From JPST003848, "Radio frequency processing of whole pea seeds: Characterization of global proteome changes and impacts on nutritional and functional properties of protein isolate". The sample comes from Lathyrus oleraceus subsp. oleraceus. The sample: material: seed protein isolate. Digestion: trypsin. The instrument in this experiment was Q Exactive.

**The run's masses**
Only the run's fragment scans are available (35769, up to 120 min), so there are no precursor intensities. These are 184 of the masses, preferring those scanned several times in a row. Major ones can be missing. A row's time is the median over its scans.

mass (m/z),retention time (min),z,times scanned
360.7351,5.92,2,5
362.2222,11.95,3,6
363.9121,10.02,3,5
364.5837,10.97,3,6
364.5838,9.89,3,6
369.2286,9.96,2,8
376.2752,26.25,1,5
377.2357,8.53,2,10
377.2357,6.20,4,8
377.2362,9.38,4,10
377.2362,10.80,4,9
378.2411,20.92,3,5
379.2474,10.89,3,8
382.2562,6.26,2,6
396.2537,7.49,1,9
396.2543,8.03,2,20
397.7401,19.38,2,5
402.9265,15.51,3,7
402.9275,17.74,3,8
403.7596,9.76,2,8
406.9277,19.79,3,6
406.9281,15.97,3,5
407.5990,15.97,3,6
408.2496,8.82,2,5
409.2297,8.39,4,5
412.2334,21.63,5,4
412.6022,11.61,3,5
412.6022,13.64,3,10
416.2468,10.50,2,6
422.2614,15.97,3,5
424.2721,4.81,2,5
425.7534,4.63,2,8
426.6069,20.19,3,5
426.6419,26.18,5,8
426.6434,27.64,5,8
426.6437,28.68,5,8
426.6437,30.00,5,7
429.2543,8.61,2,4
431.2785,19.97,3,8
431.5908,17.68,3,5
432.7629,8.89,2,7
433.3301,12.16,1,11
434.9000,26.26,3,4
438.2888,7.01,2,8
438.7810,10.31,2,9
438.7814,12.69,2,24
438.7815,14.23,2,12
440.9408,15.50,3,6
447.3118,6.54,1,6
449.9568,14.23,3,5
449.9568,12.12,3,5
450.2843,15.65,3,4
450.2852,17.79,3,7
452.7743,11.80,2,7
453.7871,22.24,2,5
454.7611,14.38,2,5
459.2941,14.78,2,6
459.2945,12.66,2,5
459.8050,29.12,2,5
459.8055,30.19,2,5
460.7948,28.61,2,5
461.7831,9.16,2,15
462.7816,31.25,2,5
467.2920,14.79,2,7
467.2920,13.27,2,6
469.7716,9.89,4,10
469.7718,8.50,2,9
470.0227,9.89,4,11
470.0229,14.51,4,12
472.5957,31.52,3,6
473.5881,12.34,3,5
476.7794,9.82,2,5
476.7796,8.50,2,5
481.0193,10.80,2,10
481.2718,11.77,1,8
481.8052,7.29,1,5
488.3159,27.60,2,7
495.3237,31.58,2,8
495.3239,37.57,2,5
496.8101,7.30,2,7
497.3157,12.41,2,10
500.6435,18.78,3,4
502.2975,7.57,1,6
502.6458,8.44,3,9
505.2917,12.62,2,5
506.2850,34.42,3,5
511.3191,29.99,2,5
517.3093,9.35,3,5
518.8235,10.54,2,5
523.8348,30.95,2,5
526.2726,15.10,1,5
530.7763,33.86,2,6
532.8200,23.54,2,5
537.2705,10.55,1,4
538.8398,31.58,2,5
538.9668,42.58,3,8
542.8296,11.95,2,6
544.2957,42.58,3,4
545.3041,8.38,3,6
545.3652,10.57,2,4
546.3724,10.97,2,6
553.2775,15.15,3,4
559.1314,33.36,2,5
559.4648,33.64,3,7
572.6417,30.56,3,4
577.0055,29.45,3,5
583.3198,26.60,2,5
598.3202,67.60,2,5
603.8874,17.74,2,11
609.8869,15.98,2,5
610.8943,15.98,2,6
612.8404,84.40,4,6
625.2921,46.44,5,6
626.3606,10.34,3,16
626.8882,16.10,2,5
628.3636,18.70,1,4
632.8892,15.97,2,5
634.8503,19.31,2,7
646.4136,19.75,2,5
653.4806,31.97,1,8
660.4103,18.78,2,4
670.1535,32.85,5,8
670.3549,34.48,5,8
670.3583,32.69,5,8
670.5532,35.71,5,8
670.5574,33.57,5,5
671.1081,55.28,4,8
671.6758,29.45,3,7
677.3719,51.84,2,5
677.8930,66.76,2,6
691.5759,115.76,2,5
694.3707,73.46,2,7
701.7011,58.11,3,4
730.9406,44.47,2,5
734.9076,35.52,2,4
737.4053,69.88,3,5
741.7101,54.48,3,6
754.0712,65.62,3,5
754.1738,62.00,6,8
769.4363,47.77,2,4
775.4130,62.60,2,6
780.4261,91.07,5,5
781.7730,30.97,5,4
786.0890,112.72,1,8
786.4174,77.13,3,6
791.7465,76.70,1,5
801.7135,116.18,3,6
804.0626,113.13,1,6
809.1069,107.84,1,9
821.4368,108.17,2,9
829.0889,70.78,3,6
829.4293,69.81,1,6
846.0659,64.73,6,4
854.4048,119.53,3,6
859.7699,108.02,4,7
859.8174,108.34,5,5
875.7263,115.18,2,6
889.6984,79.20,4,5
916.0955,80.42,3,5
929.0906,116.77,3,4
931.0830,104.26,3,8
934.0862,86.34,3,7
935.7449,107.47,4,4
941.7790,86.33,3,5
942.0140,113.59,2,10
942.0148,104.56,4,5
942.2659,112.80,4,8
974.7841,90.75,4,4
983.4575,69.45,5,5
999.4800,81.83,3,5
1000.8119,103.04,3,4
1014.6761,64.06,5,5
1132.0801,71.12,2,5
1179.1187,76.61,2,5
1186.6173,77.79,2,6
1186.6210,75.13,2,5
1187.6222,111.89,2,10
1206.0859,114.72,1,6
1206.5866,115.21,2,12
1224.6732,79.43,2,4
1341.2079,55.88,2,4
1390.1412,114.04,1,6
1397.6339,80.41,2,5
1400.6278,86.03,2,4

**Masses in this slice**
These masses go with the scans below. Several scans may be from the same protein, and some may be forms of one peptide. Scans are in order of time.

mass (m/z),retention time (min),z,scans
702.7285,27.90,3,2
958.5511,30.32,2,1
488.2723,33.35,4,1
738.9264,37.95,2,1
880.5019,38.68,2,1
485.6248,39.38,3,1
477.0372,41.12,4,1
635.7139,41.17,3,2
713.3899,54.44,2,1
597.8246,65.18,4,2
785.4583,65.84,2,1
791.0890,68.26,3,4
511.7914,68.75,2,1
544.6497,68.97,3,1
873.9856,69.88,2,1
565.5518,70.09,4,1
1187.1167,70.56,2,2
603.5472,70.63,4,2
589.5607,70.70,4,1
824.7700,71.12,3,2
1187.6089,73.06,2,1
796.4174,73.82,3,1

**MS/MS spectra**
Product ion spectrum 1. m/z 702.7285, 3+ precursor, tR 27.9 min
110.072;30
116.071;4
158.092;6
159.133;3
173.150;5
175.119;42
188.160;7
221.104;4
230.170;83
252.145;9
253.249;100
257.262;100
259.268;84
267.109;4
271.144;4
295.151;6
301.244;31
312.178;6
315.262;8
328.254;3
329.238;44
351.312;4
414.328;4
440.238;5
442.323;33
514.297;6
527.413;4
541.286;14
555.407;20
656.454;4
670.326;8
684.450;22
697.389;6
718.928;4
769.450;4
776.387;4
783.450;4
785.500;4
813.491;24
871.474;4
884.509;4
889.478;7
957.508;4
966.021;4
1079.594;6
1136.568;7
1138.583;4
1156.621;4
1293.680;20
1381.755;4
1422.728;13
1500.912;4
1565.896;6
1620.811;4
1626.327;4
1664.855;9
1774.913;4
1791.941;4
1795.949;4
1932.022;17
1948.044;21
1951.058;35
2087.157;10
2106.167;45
Peak identities:
y1: 175.12
y2: 312.18
y3: 440.24
y4: 541.29
y4^2: 271.14
y5: 670.33
y6^2: 514.30
y7: 1156.62
y8: 1293.68
y9: 1422.73
y10^2: 776.39
y11: 1664.86
y12^2: 889.48
b1: 329.24
b2: 442.32
b3: 555.41
b4: 684.45
b5: 813.49
b7: 1079.59
b8^2: 718.93
b9: 1565.90
b9^2: 783.45
y1-NH3: 158.09
y2-NH3: 295.15
a1: 301.24
a2: 414.33
a3: 527.41
a4: 656.45
a5: 785.50
precursor: 2106.17
imm. H: 110.07
whole tag: 230.17
Top hit: [TMT6plex]-VLLEEHEK[TMT6plex]ETQHR (confidence 99%)
Source protein: Vicilin (P13918)

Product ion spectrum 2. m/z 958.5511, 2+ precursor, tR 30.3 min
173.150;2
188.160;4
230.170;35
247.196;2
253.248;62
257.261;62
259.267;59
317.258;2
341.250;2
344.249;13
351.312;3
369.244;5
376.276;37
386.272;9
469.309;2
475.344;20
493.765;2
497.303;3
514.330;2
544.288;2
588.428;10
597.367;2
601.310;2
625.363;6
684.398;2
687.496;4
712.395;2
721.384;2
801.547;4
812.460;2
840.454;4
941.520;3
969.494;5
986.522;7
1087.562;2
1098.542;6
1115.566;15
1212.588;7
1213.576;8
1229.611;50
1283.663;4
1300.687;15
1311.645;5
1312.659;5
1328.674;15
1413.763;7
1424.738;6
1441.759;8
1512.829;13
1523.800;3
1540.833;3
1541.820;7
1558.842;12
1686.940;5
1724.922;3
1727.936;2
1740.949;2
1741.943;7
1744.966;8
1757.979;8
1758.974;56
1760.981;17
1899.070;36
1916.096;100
Peak identities:
y1: 376.28
y2: 475.34
y3: 588.43
y4: 687.50
y5: 801.55
b1: 386.27
b2: 514.33
b6: 986.52
b6^2: 493.77
b7: 1115.57
b8: 1229.61
b9: 1328.67
b10: 1441.76
b10^2: 721.38
b11: 1540.83
y11-H2O: 1512.83
b2-NH3: 497.30
b3-NH3: 625.36
b4-NH3: 712.40
b5-NH3: 840.45
b6-NH3: 969.49
b7-NH3: 1098.54
b8-NH3: 1212.59
b9-NH3: 1311.65
b10-NH3: 1424.74
b11-NH3: 1523.80
a9: 1300.69
a10: 1413.76
precursor: 1916.10
whole tag: 230.17
b9-NH3 iso1: 1312.66
Top hit: [TMT6plex]-RQQSQEENVIVK[TMT6plex] (confidence 99%)
Source protein: Vicilin (P13918)

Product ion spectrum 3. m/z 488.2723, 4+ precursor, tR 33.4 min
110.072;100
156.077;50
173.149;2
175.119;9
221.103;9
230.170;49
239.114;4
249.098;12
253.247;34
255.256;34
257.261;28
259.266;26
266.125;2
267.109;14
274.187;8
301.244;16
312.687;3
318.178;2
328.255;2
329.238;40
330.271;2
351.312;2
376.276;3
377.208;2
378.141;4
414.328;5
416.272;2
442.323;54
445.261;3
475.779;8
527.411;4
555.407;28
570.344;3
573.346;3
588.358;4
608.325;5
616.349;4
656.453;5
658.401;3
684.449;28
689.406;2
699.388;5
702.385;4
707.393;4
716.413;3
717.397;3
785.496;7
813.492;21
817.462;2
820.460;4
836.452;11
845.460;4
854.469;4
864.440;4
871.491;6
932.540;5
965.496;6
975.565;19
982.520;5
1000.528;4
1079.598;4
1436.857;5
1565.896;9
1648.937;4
Against scan 1, the neutral mass is about 156.10 Da lighter. Shared peaks include scan 1's b1, b2, b3, b4, b5, b7 and b9. Moved by the same mass: scan 1's y2 to 156.08 (y1 here), y7 to 1000.53 (y6 here).
Peak identities:
y1: 156.08
y5: 871.49
y6: 1000.53
b1: 329.24
b2: 442.32
b3: 555.41
b4: 684.45
b5: 813.49
b6^2: 475.78
b7: 1079.60
b8: 1436.86
b9: 1565.90
y2-H2O: 266.13
y2-NH3: 267.11
y6-H2O: 982.52
b6-H2O: 932.54
b10-H2O: 1648.94
a1: 301.24
a2: 414.33
a3: 527.41
a4: 656.45
a5: 785.50
internal-K[TMT6plex]ET-H2O: 570.34
internal-K[TMT6plex]ET: 588.36
internal-EK[TMT6plex]E: 616.35
internal-K[TMT6plex]ETQ: 716.41
internal-EK[TMT6plex]ET: 717.40
imm. H: 110.07
whole tag: 230.17
Top hit: [TMT6plex]-VLLEEHEK[TMT6plex]ETQH (confidence 99%)
Source protein: Vicilin (P13918)

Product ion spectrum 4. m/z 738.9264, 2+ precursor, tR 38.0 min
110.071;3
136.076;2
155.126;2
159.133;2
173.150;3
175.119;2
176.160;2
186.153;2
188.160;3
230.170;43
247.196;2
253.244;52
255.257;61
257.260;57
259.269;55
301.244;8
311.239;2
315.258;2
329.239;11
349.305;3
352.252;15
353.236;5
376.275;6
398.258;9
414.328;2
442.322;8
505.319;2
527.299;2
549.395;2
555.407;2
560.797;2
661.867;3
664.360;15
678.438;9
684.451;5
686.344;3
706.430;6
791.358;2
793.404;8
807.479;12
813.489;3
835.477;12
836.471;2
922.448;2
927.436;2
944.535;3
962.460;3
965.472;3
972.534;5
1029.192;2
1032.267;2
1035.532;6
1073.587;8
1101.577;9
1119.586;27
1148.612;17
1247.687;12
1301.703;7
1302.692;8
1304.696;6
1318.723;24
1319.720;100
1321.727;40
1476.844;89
Peak identities:
y1: 376.28
y2: 527.30
y3: 664.36
y4: 793.40
y5: 922.45
y6: 1035.53
y7: 1148.61
b1: 329.24
b2: 442.32
b3: 555.41
b4: 684.45
b5: 813.49
b7: 1101.58
a1: 301.24
a2: 414.33
a7: 1073.59
precursor: 1476.84
imm. H: 110.07
whole tag: 230.17
Top hit: [TMT6plex]-VLLEEHEK[TMT6plex] with a sodium ion in place of a proton (+21.982 Da) (unlocalised) (confidence 40%)
Source protein: Vicilin (P13918), if the peptide is right

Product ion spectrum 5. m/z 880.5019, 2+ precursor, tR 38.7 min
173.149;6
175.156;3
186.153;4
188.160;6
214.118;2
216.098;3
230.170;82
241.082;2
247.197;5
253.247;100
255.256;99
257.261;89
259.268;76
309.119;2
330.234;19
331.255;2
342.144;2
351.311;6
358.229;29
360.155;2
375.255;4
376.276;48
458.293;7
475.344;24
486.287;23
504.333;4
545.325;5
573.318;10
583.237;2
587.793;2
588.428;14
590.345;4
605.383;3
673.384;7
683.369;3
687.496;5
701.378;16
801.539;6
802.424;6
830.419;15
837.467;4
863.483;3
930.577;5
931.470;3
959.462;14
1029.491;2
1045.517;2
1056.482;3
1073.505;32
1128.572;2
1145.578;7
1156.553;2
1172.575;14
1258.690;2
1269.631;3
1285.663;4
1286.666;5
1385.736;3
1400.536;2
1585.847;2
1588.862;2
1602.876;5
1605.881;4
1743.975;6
Against scan 2, the neutral mass is about 156.10 Da lighter. The peaks in common include that scan's y1, y2, y3, y4 and y5. Shifted by that mass: scan 2's b2 to 358.23 (b1 here), b6 to 830.42 (b5 here), b7 to 959.46 (b6 here), b8 to 1073.51 (b7 here), b9 to 1172.58 (b8 here).
Peak identities:
y1: 376.28
y2: 475.34
y3: 588.43
y4: 687.50
y5: 801.54
y6: 930.58
b1: 358.23
b2: 486.29
b3: 573.32
b4: 701.38
b5: 830.42
b6: 959.46
b7: 1073.51
b8: 1172.58
b9: 1285.66
y10-NH3: 1385.74
b4-H2O: 683.37
b7-NH3: 1056.48
a1: 330.23
a2: 458.29
a3: 545.33
a4: 673.38
a5: 802.42
a6: 931.47
a7: 1045.52
whole tag: 230.17
b9 iso1: 1286.67
Top hit: [TMT6plex]-QQSQEENVIVK[TMT6plex] (confidence 99%)
Source protein: Vicilin (P13918)

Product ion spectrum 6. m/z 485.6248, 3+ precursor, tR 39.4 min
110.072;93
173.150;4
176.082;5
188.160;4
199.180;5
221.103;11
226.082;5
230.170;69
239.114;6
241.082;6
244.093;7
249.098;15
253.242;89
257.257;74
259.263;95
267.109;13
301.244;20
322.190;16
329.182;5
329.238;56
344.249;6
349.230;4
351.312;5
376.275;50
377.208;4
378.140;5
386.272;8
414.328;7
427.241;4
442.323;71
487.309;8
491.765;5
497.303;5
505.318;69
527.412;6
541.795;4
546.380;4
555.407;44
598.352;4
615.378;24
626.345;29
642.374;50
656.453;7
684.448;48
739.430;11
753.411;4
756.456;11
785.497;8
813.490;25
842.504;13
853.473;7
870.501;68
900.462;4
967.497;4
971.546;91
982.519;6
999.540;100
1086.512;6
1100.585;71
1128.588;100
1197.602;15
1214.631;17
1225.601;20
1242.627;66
Relative to scan 3, the neutral mass is about 495.21 Da lighter. Shared peaks include scan 3's b1, b2, b3, b4 and b5. Moved by the same mass: that scan's y5 to 376.28 (y1 here), y6 to 505.32 (y2 here).
Peak identities:
y1: 376.28
y2: 505.32
y3: 642.37
y5: 900.46
b1: 329.24
b2: 442.32
b3: 555.41
b4: 684.45
b5: 813.49
y2-H2O: 487.31
y4-H2O: 753.41
y4-H2O^2: 377.21
a1: 301.24
a2: 414.33
a3: 527.41
a4: 656.45
a5: 785.50
imm. H: 110.07
whole tag: 230.17
Top hit: [TMT6plex]-VLLEEHEK[TMT6plex] (confidence 99%)
Source protein: Vicilin (P13918)

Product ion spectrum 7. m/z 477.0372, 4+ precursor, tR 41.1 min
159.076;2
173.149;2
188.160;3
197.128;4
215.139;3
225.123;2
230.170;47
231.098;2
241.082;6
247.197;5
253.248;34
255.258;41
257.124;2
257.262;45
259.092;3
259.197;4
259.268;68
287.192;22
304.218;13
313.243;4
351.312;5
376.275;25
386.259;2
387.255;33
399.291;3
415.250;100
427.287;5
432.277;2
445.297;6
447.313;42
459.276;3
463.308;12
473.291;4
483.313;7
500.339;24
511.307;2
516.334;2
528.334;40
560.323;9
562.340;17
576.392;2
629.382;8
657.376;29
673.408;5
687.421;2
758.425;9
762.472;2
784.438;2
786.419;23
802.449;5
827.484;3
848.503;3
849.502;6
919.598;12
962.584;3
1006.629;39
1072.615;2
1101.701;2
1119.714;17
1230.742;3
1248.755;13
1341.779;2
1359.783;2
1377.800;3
Peak identities:
y1: 376.28
y2: 447.31
y3: 562.34
y4: 919.60
y5: 1006.63
y6: 1119.71
y7: 1248.76
y8: 1377.80
b1: 287.19
b2: 415.25
b3: 528.33
b4: 657.38
b5: 786.42
y6-H2O: 1101.70
y7-H2O: 1230.74
y8-H2O: 1359.78
b3-NH3: 511.31
a1: 259.20
a2: 387.26
a3: 500.34
a4: 629.38
a5: 758.43
internal-EE-CO: 231.10
internal-EE-H2O: 241.08
internal-EE: 259.09
internal-SK[TMT6plex]-H2O: 427.29
internal-SK[TMT6plex]: 445.30
internal-K[TMT6plex]N[Deamidated]: 473.29
internal-SK[TMT6plex]N[Deamidated]: 560.32
internal-LSK[TMT6plex]N[Deamidated]: 673.41
internal-ELSK[TMT6plex]: 687.42
whole tag: 230.17
Top hit: [TMT6plex]-GQIEELSK[TMT6plex]N[Deamidated]AK[TMT6plex] (confidence 99%)
Source protein: Vicilin (P13918)

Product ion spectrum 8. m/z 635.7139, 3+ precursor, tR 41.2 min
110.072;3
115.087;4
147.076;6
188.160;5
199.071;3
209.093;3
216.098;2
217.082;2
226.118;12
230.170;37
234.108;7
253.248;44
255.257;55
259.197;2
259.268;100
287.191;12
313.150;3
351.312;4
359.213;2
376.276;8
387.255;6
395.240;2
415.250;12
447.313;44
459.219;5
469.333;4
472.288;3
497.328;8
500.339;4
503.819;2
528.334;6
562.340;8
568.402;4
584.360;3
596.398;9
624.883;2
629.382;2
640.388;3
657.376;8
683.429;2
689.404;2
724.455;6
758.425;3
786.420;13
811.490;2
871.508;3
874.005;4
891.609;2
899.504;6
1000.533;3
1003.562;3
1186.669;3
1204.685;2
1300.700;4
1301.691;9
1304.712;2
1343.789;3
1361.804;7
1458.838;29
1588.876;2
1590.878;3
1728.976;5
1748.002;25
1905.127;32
The same neutral mass as scan 7, at another charge and at about the same time. Recurring here: that scan's b1, b2, b3, b4, b5, y1, y2 and y3.
Peak identities:
y1: 376.28
y2: 447.31
y3: 562.34
y5^2: 503.82
y7^2: 624.88
y8^2: 689.40
b1: 287.19
b2: 415.25
b3: 528.33
b4: 657.38
b5: 786.42
b6: 899.50
b8: 1343.79
a1: 259.20
a2: 387.26
a3: 500.34
a4: 629.38
a5: 758.43
a6: 871.51
precursor: 1905.13
whole tag: 230.17
Top hit: [TMT6plex]-GQIEELSK[TMT6plex]N[Deamidated]AK[TMT6plex] (confidence 99%)
Source protein: Vicilin (P13918)

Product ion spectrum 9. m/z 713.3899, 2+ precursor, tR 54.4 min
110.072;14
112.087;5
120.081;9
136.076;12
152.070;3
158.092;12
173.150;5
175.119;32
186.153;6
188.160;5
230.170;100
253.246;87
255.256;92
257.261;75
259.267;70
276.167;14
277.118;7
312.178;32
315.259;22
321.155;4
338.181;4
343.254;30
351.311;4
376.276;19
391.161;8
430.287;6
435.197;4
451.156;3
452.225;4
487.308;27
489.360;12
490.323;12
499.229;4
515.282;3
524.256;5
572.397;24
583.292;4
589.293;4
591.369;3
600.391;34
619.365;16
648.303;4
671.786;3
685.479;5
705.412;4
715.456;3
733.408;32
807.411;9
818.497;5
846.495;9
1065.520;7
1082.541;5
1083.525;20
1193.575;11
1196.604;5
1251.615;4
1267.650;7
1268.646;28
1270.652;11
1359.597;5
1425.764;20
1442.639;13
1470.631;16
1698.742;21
Peak identities:
y1: 175.12
y2: 338.18
y3: 452.23
y6: 807.41
y8: 1083.53
b1: 343.25
b2: 490.32
b3: 619.37
b4: 733.41
b5: 846.50
y1-NH3: 158.09
y2-NH3: 321.16
y3-NH3: 435.20
y8-H2O: 1065.52
a1: 315.26
a3: 591.37
a4: 705.41
a5: 818.50
precursor: 1425.76
internal-FEN: 391.16
imm. R-NH3: 112.09
imm. F: 120.08
imm. Y: 136.08
whole tag: 230.17
Top hit: [TMT6plex]-IFENLQNYR (confidence 50%); [TMT6plex]-LFENLQNYR (confidence 50%)
Source protein: Vicilin (P13918) (or a close relative)

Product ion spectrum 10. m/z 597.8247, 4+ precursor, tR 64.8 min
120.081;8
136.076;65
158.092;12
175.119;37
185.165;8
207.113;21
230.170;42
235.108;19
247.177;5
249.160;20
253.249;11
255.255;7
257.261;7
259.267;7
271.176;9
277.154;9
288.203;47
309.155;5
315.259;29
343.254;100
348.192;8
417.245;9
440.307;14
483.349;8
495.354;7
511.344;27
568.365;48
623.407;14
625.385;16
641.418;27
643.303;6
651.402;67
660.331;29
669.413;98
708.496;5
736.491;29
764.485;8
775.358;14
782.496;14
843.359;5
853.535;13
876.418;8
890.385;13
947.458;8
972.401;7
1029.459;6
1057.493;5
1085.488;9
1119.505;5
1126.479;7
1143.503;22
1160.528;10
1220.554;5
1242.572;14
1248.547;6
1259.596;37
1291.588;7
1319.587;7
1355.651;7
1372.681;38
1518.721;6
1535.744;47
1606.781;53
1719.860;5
Peak identities:
y1: 175.12
y2: 288.20
y3: 417.25
y5: 660.33
y6: 775.36
y7: 890.39
y9: 1160.53
y10: 1259.60
y11: 1372.68
y12: 1535.74
y13: 1606.78
y14: 1719.86
b1: 343.25
b2: 440.31
b3: 511.34
b4: 568.37
b5: 669.41
b6: 782.50
b7: 853.54
y1-NH3: 158.09
y2-NH3: 271.18
y5-NH3: 643.30
y8-NH3: 1029.46
y9-NH3: 1143.50
y10-NH3: 1242.57
y11-NH3: 1355.65
y12-NH3: 1518.72
b5-H2O: 651.40
b6-H2O: 764.49
a1: 315.26
a3: 483.35
a5: 641.42
internal-AY-CO: 207.11
internal-AY: 235.11
internal-YL-CO: 249.16
internal-YL: 277.15
internal-IAY: 348.19
imm. Y: 136.08
whole tag: 230.17
Top hit: [TMT6plex]-LPAGTIAYLVNRDDNEELR (confidence 99%)
Source protein: Vicilin (P13918)

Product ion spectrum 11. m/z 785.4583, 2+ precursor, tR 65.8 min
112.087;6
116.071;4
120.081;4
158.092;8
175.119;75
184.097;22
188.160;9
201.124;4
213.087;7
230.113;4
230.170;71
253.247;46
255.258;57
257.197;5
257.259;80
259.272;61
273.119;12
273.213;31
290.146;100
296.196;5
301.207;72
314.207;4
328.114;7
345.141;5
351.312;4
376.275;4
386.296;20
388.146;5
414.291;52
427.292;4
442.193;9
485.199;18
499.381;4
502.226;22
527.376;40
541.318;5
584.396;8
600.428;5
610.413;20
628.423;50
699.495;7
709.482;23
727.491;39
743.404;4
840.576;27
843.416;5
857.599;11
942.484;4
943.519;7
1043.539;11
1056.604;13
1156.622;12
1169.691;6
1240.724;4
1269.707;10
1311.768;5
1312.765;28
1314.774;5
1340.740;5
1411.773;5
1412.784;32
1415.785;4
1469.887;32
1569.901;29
Peak identities:
y1: 175.12
y2: 290.15
y4: 502.23
y6: 843.42
y7: 942.48
y8: 1043.54
y9: 1156.62
y10: 1269.71
b1: 301.21
b2: 414.29
b3: 527.38
b4: 628.42
b5: 727.49
b6: 840.58
y1-NH3: 158.09
y2-NH3: 273.12
y3-NH3: 388.15
y4-NH3: 485.20
b4-H2O: 610.41
b5-H2O: 709.48
a1: 273.21
a2: 386.30
a3: 499.38
a4: 600.43
a5: 699.50
precursor: 1569.90
internal-TV: 201.12
internal-PD: 213.09
internal-LTV-H2O: 296.20
internal-LTV: 314.21
internal-PDD: 328.11
internal-ILTV: 427.29
imm. R-NH3: 112.09
whole tag: 230.17
Top hit: [TMT6plex]-AILTVLK[Succinyl]PDDR (confidence 90%)
Source protein: Vicilin (P13918)

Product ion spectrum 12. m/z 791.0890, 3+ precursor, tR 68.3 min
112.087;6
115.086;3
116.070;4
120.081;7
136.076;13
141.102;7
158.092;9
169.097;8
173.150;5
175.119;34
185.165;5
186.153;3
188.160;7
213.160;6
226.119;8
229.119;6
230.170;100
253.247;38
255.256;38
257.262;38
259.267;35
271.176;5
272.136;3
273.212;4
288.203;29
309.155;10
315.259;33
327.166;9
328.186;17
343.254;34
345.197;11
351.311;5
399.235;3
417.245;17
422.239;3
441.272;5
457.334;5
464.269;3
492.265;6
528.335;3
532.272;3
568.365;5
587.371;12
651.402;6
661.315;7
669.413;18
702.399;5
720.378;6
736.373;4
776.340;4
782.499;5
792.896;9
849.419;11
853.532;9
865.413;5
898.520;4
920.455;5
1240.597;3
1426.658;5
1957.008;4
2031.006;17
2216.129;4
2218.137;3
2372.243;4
Peak identities:
y1: 175.12
y2: 288.20
y3: 417.25
b1: 343.25
b4: 568.37
b5: 669.41
b6: 782.50
b7: 853.53
y1-NH3: 158.09
y2-NH3: 271.18
y3-H2O: 399.24
b5-H2O: 651.40
a1: 315.26
internal-PAG: 226.12
internal-PAGT: 327.17
imm. R-NH3: 112.09
imm. Y: 136.08
whole tag: 230.17
Top hit: [TMT6plex]-LPAGTIAYLVN[Ammonia-loss]RDDNEELR (confidence 20%); [TMT6plex]-LPAGTIAYLVNRDDN[Ammonia-loss]EELR (confidence 20%)
Source protein: Vicilin (P13918), if the peptide is right

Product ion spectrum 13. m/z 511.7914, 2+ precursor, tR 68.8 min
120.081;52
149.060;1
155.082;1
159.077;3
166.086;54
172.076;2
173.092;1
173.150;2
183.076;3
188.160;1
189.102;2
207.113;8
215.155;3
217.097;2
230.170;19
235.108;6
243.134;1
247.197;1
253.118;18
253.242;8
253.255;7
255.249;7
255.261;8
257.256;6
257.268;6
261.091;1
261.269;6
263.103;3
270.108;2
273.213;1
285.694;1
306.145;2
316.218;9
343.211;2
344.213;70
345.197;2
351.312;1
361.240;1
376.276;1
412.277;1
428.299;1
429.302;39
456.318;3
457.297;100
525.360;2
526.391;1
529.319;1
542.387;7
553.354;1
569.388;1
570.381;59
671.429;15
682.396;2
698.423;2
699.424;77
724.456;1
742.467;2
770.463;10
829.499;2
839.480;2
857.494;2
Peak identities:
y1: 166.09
y2: 253.12
b1: 344.21
b2: 457.30
b3: 570.38
b4: 699.42
b5: 770.46
b6: 857.49
y2-H2O: 235.11
y3-H2O: 306.15
b3-NH3: 553.35
b4-NH3: 682.40
b6-H2O: 839.48
a1: 316.22
a2: 429.30
a3: 542.39
a4: 671.43
a5: 742.47
a6: 829.50
internal-AS: 159.08
internal-LE: 243.13
imm. F: 120.08
whole tag: 230.17
Top hit: [TMT6plex]-NILEASF (confidence 99%)
Source protein: Vicilin (P13918)

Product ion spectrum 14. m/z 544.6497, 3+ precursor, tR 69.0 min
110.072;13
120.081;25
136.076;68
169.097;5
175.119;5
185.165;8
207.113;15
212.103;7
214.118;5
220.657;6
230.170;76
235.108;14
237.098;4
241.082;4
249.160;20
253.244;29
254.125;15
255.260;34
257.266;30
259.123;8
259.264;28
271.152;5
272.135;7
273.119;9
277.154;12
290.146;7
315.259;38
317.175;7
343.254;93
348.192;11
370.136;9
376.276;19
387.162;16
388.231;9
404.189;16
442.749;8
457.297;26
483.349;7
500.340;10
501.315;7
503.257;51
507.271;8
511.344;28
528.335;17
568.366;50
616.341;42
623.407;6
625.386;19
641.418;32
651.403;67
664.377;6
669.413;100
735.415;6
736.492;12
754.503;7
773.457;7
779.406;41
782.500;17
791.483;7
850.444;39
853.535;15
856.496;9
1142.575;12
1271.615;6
Compared with scan 10, the neutral mass is about 756.34 Da lighter. Shared peaks include scan 10's b1, b3, b4, b5, b6 and b7. Moved by the same mass: that scan's y9 to 404.19 (y3 here), y10 to 503.26 (y4 here), y11 to 616.34 (y5 here), y12 to 779.41 (y6 here), y13 to 850.44 (y7 here).
Peak identities:
y2: 290.15
y3: 404.19
y4: 503.26
y5: 616.34
y6: 779.41
y7: 850.44
b1: 343.25
b3: 511.34
b4: 568.37
b5: 669.41
b6: 782.50
b7: 853.54
y2-H2O: 272.14
y2-NH3: 273.12
y3-NH3: 387.16
b5-H2O: 651.40
a1: 315.26
a3: 483.35
a5: 641.42
a6: 754.50
internal-PA: 169.10
internal-AY-CO: 207.11
internal-VN: 214.12
internal-AY: 235.11
internal-YL-CO: 249.16
internal-NR: 271.15
internal-YL: 277.15
internal-IAY: 348.19
imm. Y: 136.08
whole tag: 230.17
Top hit: [TMT6plex]-LPAGTIAYLVNRD (confidence 99%)
Source protein: Vicilin (P13918)

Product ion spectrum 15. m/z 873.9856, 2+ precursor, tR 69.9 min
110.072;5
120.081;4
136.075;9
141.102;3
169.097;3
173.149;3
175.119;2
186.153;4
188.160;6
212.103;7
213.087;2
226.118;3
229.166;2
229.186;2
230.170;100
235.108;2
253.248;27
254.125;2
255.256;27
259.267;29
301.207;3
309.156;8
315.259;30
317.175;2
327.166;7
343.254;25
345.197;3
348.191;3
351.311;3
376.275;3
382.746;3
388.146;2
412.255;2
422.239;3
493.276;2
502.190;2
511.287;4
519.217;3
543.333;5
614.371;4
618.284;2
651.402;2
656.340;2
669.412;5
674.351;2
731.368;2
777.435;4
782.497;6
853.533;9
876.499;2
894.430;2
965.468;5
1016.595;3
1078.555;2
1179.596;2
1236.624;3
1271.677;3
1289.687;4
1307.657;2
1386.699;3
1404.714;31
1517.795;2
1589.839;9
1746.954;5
Against scan 14, the neutral mass is about 115.03 Da heavier. The peaks in common include that scan's b1, b5, b6 and b7. Moved by the same mass: that scan's y3 to 519.22 (y4 here), y4 to 618.28 (y5 here), y5 to 731.37 (y6 here), y6 to 894.43 (y7 here), y7 to 965.47 (y8 here).
Peak identities:
y4: 519.22
y5: 618.28
y6: 731.37
y7: 894.43
y8: 965.47
y9: 1078.56
y10: 1179.60
y11: 1236.62
y12: 1307.66
y13: 1404.71
b1: 343.25
b5: 669.41
b6: 782.50
b7: 853.53
b8: 1016.60
y3-NH3: 388.15
y4-NH3: 502.19
y13-H2O: 1386.70
b5-H2O: 651.40
a1: 315.26
precursor: 1746.95
internal-PAG: 226.12
internal-PAGT: 327.17
internal-IAY: 348.19
internal-PAGTIA: 511.29
imm. Y: 136.08
whole tag: 230.17
Top hit: [TMT6plex]-LPAGTIAYLVNRDD (confidence 99%)
Source protein: Vicilin (P13918)

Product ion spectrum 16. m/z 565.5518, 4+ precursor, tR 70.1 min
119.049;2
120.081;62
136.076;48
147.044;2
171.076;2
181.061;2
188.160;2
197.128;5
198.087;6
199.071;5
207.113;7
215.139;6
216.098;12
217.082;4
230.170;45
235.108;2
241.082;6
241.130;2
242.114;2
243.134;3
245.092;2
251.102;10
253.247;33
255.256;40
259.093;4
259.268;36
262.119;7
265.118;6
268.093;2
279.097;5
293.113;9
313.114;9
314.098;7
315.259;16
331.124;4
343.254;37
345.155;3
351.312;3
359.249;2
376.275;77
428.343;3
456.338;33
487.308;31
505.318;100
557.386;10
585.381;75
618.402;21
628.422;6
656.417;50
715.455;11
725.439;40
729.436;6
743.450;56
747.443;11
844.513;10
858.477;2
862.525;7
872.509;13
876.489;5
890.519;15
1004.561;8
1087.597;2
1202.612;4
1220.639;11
Peak identities:
y1: 376.28
y2: 505.32
y3: 618.40
y4: 747.44
y5: 876.49
b1: 343.25
b2: 456.34
b3: 585.38
b4: 656.42
b5: 743.45
b6: 890.52
b7: 1004.56
b9: 1220.64
y1-NH3: 359.25
y2-H2O: 487.31
y4-H2O: 729.44
y5-H2O: 858.48
b5-H2O: 725.44
b6-H2O: 872.51
b8-H2O: 1087.60
a1: 315.26
a2: 428.34
a3: 557.39
a4: 628.42
a5: 715.46
a6: 862.53
internal-NT-H2O: 198.09
internal-TD-H2O: 199.07
internal-SF-CO: 207.11
internal-LE-CO: 215.14
internal-NT: 216.10
internal-TD: 217.08
internal-SF: 235.11
internal-EE-H2O: 241.08
internal-LE: 243.13
internal-DY-CO: 251.10
internal-EE: 259.09
internal-FN: 262.12
internal-YE-CO: 265.12
internal-DY: 279.10
internal-YE: 293.11
internal-NTD-H2O: 313.11
internal-NTD: 331.12
imm. F: 120.08
imm. Y: 136.08
whole tag: 230.17
Top hit: [TMT6plex]-ILEASFNTDYEEIEK[TMT6plex] (confidence 99%)
Source protein: Vicilin (P13918)

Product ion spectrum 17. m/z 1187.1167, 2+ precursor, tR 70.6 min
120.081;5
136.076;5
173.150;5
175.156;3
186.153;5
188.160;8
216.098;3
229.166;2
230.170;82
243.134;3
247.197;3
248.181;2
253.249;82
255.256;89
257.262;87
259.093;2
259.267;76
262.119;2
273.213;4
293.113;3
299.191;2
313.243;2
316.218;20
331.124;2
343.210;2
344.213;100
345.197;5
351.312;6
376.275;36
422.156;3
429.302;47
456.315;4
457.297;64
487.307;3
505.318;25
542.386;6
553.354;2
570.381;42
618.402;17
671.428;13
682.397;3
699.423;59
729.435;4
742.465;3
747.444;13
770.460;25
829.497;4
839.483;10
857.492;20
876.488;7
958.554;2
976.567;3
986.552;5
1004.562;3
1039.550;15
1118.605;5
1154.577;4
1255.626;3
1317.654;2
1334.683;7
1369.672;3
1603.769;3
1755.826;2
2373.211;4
Relative to scan 16, the neutral mass is about 114.04 Da heavier. Recurring here: scan 16's y1, y2, y3, y4 and y5. Moved by the same mass: that scan's b1 to 457.30 (b2 here), b2 to 570.38 (b3 here), b3 to 699.42 (b4 here), b4 to 770.46 (b5 here), b5 to 857.49 (b6 here).
Peak identities:
y1: 376.28
y2: 505.32
y3: 618.40
y4: 747.44
y5: 876.49
y6: 1039.55
y7: 1154.58
y8: 1255.63
y9: 1369.67
y11: 1603.77
b1: 344.21
b2: 457.30
b3: 570.38
b4: 699.42
b5: 770.46
b6: 857.49
b7: 1004.56
b8: 1118.61
b10: 1334.68
b13: 1755.83
y2-H2O: 487.31
y4-H2O: 729.44
b3-NH3: 553.35
b4-NH3: 682.40
b6-H2O: 839.48
b7-H2O: 986.55
b10-NH3: 1317.65
a1: 316.22
a2: 429.30
a3: 542.39
a4: 671.43
a5: 742.47
a6: 829.50
a7: 976.57
precursor: 2373.21
internal-NT: 216.10
internal-LE: 243.13
internal-EE: 259.09
internal-FN: 262.12
internal-YE: 293.11
internal-NTD: 331.12
internal-YEE: 422.16
imm. F: 120.08
imm. Y: 136.08
whole tag: 230.17
Top hit: [TMT6plex]-NILEASFNTDYEEIEK[TMT6plex] (confidence 99%)
Source protein: Vicilin (P13918)

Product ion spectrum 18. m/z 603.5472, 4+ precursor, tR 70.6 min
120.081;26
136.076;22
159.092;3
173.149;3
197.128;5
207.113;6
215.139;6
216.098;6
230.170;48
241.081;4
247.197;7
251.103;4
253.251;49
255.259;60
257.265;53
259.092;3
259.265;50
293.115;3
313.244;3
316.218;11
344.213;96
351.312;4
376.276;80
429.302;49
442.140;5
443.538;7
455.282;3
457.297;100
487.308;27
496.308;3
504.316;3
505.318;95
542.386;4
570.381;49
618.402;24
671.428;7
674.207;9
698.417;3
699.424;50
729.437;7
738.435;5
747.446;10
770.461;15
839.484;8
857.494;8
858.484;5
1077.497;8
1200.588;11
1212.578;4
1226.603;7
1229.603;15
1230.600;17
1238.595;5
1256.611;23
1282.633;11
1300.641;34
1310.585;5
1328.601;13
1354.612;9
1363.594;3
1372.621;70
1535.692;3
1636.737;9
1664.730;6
Against scan 17, the neutral mass is about 37.94 Da heavier. The peaks in common include scan 17's b3, b4, b5, b6, y1, y2, y3 and y4. Moved by the same mass: scan 17's b10 to 1372.62.
Peak identities:
y1: 376.28
y2: 505.32
y3: 618.40
y4: 747.45
b1: 344.21
b2: 457.30
b3: 570.38
b4: 699.42
b5: 770.46
b6: 857.49
b10: 1372.62
b11: 1535.69
b12: 1664.73
y2-H2O: 487.31
y4-H2O: 729.44
y5-H2O: 858.48
b6-H2O: 839.48
b10-H2O: 1354.61
a1: 316.22
a2: 429.30
a3: 542.39
a4: 671.43
a12: 1636.74
internal-NT: 216.10
internal-EE-H2O: 241.08
internal-EE: 259.09
internal-YE: 293.12
imm. F: 120.08
imm. Y: 136.08
whole tag: 230.17
Top hit: [TMT6plex]-NILEASFNTDYEEIEK[TMT6plex] plus a calcium ion in place of two protons (+37.947 Da), site not determined (confidence 90%)
Source protein: Vicilin (P13918)

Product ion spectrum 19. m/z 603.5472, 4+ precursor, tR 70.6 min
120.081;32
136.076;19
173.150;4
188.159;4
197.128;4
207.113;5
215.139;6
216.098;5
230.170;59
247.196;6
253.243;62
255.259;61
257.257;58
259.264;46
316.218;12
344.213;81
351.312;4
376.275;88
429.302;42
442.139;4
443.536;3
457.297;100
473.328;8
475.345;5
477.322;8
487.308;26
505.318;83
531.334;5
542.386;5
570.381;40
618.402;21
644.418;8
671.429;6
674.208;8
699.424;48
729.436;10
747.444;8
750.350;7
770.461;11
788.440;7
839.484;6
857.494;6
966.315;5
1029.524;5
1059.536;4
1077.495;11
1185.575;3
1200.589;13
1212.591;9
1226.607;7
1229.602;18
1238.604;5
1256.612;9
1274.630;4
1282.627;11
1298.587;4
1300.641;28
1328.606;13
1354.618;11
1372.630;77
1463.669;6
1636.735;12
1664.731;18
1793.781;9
The same precursor as scan 18 and at about the same time. The peaks in common include scan 18's b5, b6, b10, b12, y1, y2, y3 and y4.
Peak identities:
y1: 376.28
y2: 505.32
y3: 618.40
y4: 747.44
b1: 344.21
b2: 457.30
b3: 570.38
b4: 699.42
b5: 770.46
b6: 857.49
b10: 1372.63
b12: 1664.73
b13: 1793.78
y2-H2O: 487.31
y4-H2O: 729.44
b6-H2O: 839.48
b10-H2O: 1354.62
a1: 316.22
a2: 429.30
a3: 542.39
a4: 671.43
a12: 1636.74
internal-NT: 216.10
imm. F: 120.08
imm. Y: 136.08
whole tag: 230.17
Top hit: [TMT6plex]-NILEASFNTDYEEIEK[TMT6plex] and a calcium ion in place of two protons (+37.947 Da), position not fixed by the fragments (confidence 90%)
Source protein: Vicilin (P13918)

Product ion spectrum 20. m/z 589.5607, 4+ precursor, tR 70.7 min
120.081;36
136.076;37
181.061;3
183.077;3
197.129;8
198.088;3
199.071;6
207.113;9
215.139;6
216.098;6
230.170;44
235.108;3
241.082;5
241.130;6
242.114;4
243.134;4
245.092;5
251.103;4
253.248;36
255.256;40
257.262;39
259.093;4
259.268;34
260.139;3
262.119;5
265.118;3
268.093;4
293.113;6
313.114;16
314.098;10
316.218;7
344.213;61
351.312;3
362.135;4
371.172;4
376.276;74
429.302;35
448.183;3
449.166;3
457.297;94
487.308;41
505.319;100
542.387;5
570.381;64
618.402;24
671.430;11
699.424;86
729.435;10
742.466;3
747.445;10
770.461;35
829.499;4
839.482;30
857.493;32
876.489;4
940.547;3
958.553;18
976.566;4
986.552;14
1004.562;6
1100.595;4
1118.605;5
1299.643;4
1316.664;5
Peak identities: no ion series assigned
Top hit: no peptide assigned

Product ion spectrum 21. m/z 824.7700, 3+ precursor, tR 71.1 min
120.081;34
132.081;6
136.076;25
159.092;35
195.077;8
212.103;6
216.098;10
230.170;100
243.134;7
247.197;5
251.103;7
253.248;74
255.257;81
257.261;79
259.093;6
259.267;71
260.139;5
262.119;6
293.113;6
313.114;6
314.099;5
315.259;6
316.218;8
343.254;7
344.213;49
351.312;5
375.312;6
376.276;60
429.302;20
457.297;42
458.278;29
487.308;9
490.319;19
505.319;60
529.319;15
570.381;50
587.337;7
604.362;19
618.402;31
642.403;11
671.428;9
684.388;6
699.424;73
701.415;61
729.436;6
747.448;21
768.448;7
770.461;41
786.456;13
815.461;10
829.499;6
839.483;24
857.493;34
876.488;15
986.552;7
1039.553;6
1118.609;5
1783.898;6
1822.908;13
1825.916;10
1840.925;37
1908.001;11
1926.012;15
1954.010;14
Against scan 17, the neutral mass is about 99.07 Da heavier. Shared peaks include scan 17's b1, b2, b3, b4, b5, b6 and b8.
Peak identities:
b1: 344.21
b2: 457.30
b3: 570.38
b4: 699.42
b5: 770.46
b6: 857.49
b8: 1118.61
b6-H2O: 839.48
b7-H2O: 986.55
a1: 316.22
a2: 429.30
a4: 671.43
a6: 829.50
internal-EIEK[TMT6plex]: 729.44
imm. F: 120.08
imm. Y: 136.08
whole tag: 230.17
Top hit: [TMT6plex]-NILEASFNTDYEEIEK[TMT6plex]V (confidence 90%)
Source protein: Vicilin (P13918)

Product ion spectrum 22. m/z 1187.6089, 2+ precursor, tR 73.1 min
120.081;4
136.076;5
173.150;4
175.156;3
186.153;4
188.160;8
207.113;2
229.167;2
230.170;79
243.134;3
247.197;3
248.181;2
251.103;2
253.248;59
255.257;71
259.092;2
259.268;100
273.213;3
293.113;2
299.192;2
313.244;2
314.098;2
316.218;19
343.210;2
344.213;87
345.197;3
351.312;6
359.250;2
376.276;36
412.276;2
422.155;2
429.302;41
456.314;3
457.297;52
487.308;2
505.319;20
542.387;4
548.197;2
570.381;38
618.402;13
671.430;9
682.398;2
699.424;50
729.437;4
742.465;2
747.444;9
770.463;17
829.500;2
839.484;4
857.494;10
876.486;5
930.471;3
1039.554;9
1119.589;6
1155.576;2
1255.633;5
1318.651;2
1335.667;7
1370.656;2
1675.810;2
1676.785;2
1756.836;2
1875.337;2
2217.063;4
Compared with scan 17, the neutral mass is about 0.98 Da heavier. Recurring here: scan 17's b6, y1, y2, y3, y4, y5, y6 and y8. Shifted by that mass: scan 17's b8 to 1119.59, b10 to 1335.67, y9 to 1370.66.
Peak identities:
y1: 376.28
y2: 505.32
y3: 618.40
y4: 747.44
y5: 876.49
y6: 1039.55
y8: 1255.63
y9: 1370.66
b1: 344.21
b2: 457.30
b3: 570.38
b4: 699.42
b5: 770.46
b6: 857.49
b8: 1119.59
b10: 1335.67
y1-NH3: 359.25
y2-H2O: 487.31
y4-H2O: 729.44
b4-NH3: 682.40
b6-H2O: 839.48
a1: 316.22
a2: 429.30
a3: 542.39
a4: 671.43
a5: 742.47
a6: 829.50
internal-LE: 243.13
internal-EE: 259.09
internal-YE: 293.11
internal-YEE: 422.16
imm. F: 120.08
imm. Y: 136.08
whole tag: 230.17
Top hit: [TMT6plex]-NILEASFN[Deamidated]TDYEEIEK[TMT6plex] (confidence 99%)
Source protein: Vicilin (P13918)

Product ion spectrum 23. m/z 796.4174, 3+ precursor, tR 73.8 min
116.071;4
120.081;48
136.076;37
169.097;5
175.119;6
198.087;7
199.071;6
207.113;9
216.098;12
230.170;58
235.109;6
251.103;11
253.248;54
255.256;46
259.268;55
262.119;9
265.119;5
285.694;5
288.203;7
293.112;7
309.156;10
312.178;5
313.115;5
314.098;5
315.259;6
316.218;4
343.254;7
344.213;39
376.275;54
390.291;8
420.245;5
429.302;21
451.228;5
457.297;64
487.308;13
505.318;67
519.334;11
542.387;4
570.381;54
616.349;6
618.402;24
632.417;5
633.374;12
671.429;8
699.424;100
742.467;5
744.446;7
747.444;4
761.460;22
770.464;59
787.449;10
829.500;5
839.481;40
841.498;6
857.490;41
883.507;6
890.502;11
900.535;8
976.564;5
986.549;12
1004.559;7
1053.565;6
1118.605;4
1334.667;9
Relative to scan 17, this peptide measures about 14.01 Da heavier. The peaks in common include scan 17's b5, b6, b7, b8, b10, y1, y2 and y3. Shifted by that mass: that scan's y4 to 761.46, y5 to 890.50, y6 to 1053.57.
Peak identities:
y1: 376.28
y2: 505.32
y3: 618.40
y4: 761.46
y5: 890.50
y6: 1053.57
b1: 344.21
b2: 457.30
b3: 570.38
b4: 699.42
b5: 770.46
b6: 857.49
b7: 1004.56
b8: 1118.61
b10: 1334.67
y2-H2O: 487.31
b6-H2O: 839.48
b7-H2O: 986.55
a1: 316.22
a2: 429.30
a3: 542.39
a4: 671.43
a5: 742.47
a6: 829.50
a7: 976.56
internal-NT-H2O: 198.09
internal-SF-CO: 207.11
internal-NT: 216.10
internal-SF: 235.11
internal-FN: 262.12
internal-YE-CO: 265.12
internal-YE: 293.11
imm. F: 120.08
imm. Y: 136.08
whole tag: 230.17
Top hit: [TMT6plex]-NILEASFNTDYEE[Methyl]IEK[TMT6plex] (confidence 85%)
Source protein: Vicilin (P13918)

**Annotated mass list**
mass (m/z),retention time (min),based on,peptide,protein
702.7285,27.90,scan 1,[TMT6plex]-VLLEEHEK[TMT6plex]ETQHR,Vicilin (P13918)
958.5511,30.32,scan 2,[TMT6plex]-RQQSQEENVIVK[TMT6plex],Vicilin (P13918)
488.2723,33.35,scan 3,[TMT6plex]-VLLEEHEK[TMT6plex]ETQH,Vicilin (P13918)
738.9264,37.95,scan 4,"[TMT6plex]-VLLEEHEK[TMT6plex] and a sodium ion in place of a proton (+21.982 Da), position not fixed by the fragments (only a guess)","Vicilin (P13918), if the peptide is right"
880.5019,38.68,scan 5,[TMT6plex]-QQSQEENVIVK[TMT6plex],Vicilin (P13918)
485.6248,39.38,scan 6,[TMT6plex]-VLLEEHEK[TMT6plex],Vicilin (P13918)
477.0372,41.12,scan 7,[TMT6plex]-GQIEELSK[TMT6plex]N[Deamidated]AK[TMT6plex],Vicilin (P13918)
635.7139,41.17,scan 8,[TMT6plex]-GQIEELSK[TMT6plex]N[Deamidated]AK[TMT6plex],Vicilin (P13918)
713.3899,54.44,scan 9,[TMT6plex]-IFENLQNYR (I or L uncertain),Vicilin (P13918) (or a close relative)
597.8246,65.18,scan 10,[TMT6plex]-LPAGTIAYLVNRDDNEELR,Vicilin (P13918)
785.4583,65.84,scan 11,[TMT6plex]-AILTVLK[Succinyl]PDDR,Vicilin (P13918)
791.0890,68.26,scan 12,[TMT6plex]-LPAGTIAYLVN[Ammonia-loss]RDDNEELR (only a guess),"Vicilin (P13918), if the peptide is right"
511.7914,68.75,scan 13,[TMT6plex]-NILEASF,Vicilin (P13918)
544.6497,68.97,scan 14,[TMT6plex]-LPAGTIAYLVNRD,Vicilin (P13918)
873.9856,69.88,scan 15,[TMT6plex]-LPAGTIAYLVNRDD,Vicilin (P13918)
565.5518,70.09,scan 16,[TMT6plex]-ILEASFNTDYEEIEK[TMT6plex],Vicilin (P13918)
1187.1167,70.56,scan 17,[TMT6plex]-NILEASFNTDYEEIEK[TMT6plex],Vicilin (P13918)
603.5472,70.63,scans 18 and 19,[TMT6plex]-NILEASFNTDYEEIEK[TMT6plex] + a calcium ion in place of two protons (+37.947 Da) (site open),Vicilin (P13918)
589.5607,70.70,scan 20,unlabelled,-
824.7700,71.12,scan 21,[TMT6plex]-NILEASFNTDYEEIEK[TMT6plex]V,Vicilin (P13918)
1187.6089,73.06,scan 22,[TMT6plex]-NILEASFN[Deamidated]TDYEEIEK[TMT6plex],Vicilin (P13918)
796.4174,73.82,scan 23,[TMT6plex]-NILEASFNTDYEE[Methyl]IEK[TMT6plex],Vicilin (P13918)

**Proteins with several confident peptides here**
- Scans 1, 2, 3, 5, 6, 7, 8, 9, 10, 11, 13, 14, 15, 16, 17, 18, 19, 21, 22 and 23: 15 peptides of Vicilin (P13918). These scans cover residues 66-74, 104-114, 127-145, 180-208, 215-226 and 230-240 of its 459 residues. 1 of the peptides could also come from a close relative. Scans 4 and 12 may belong here too.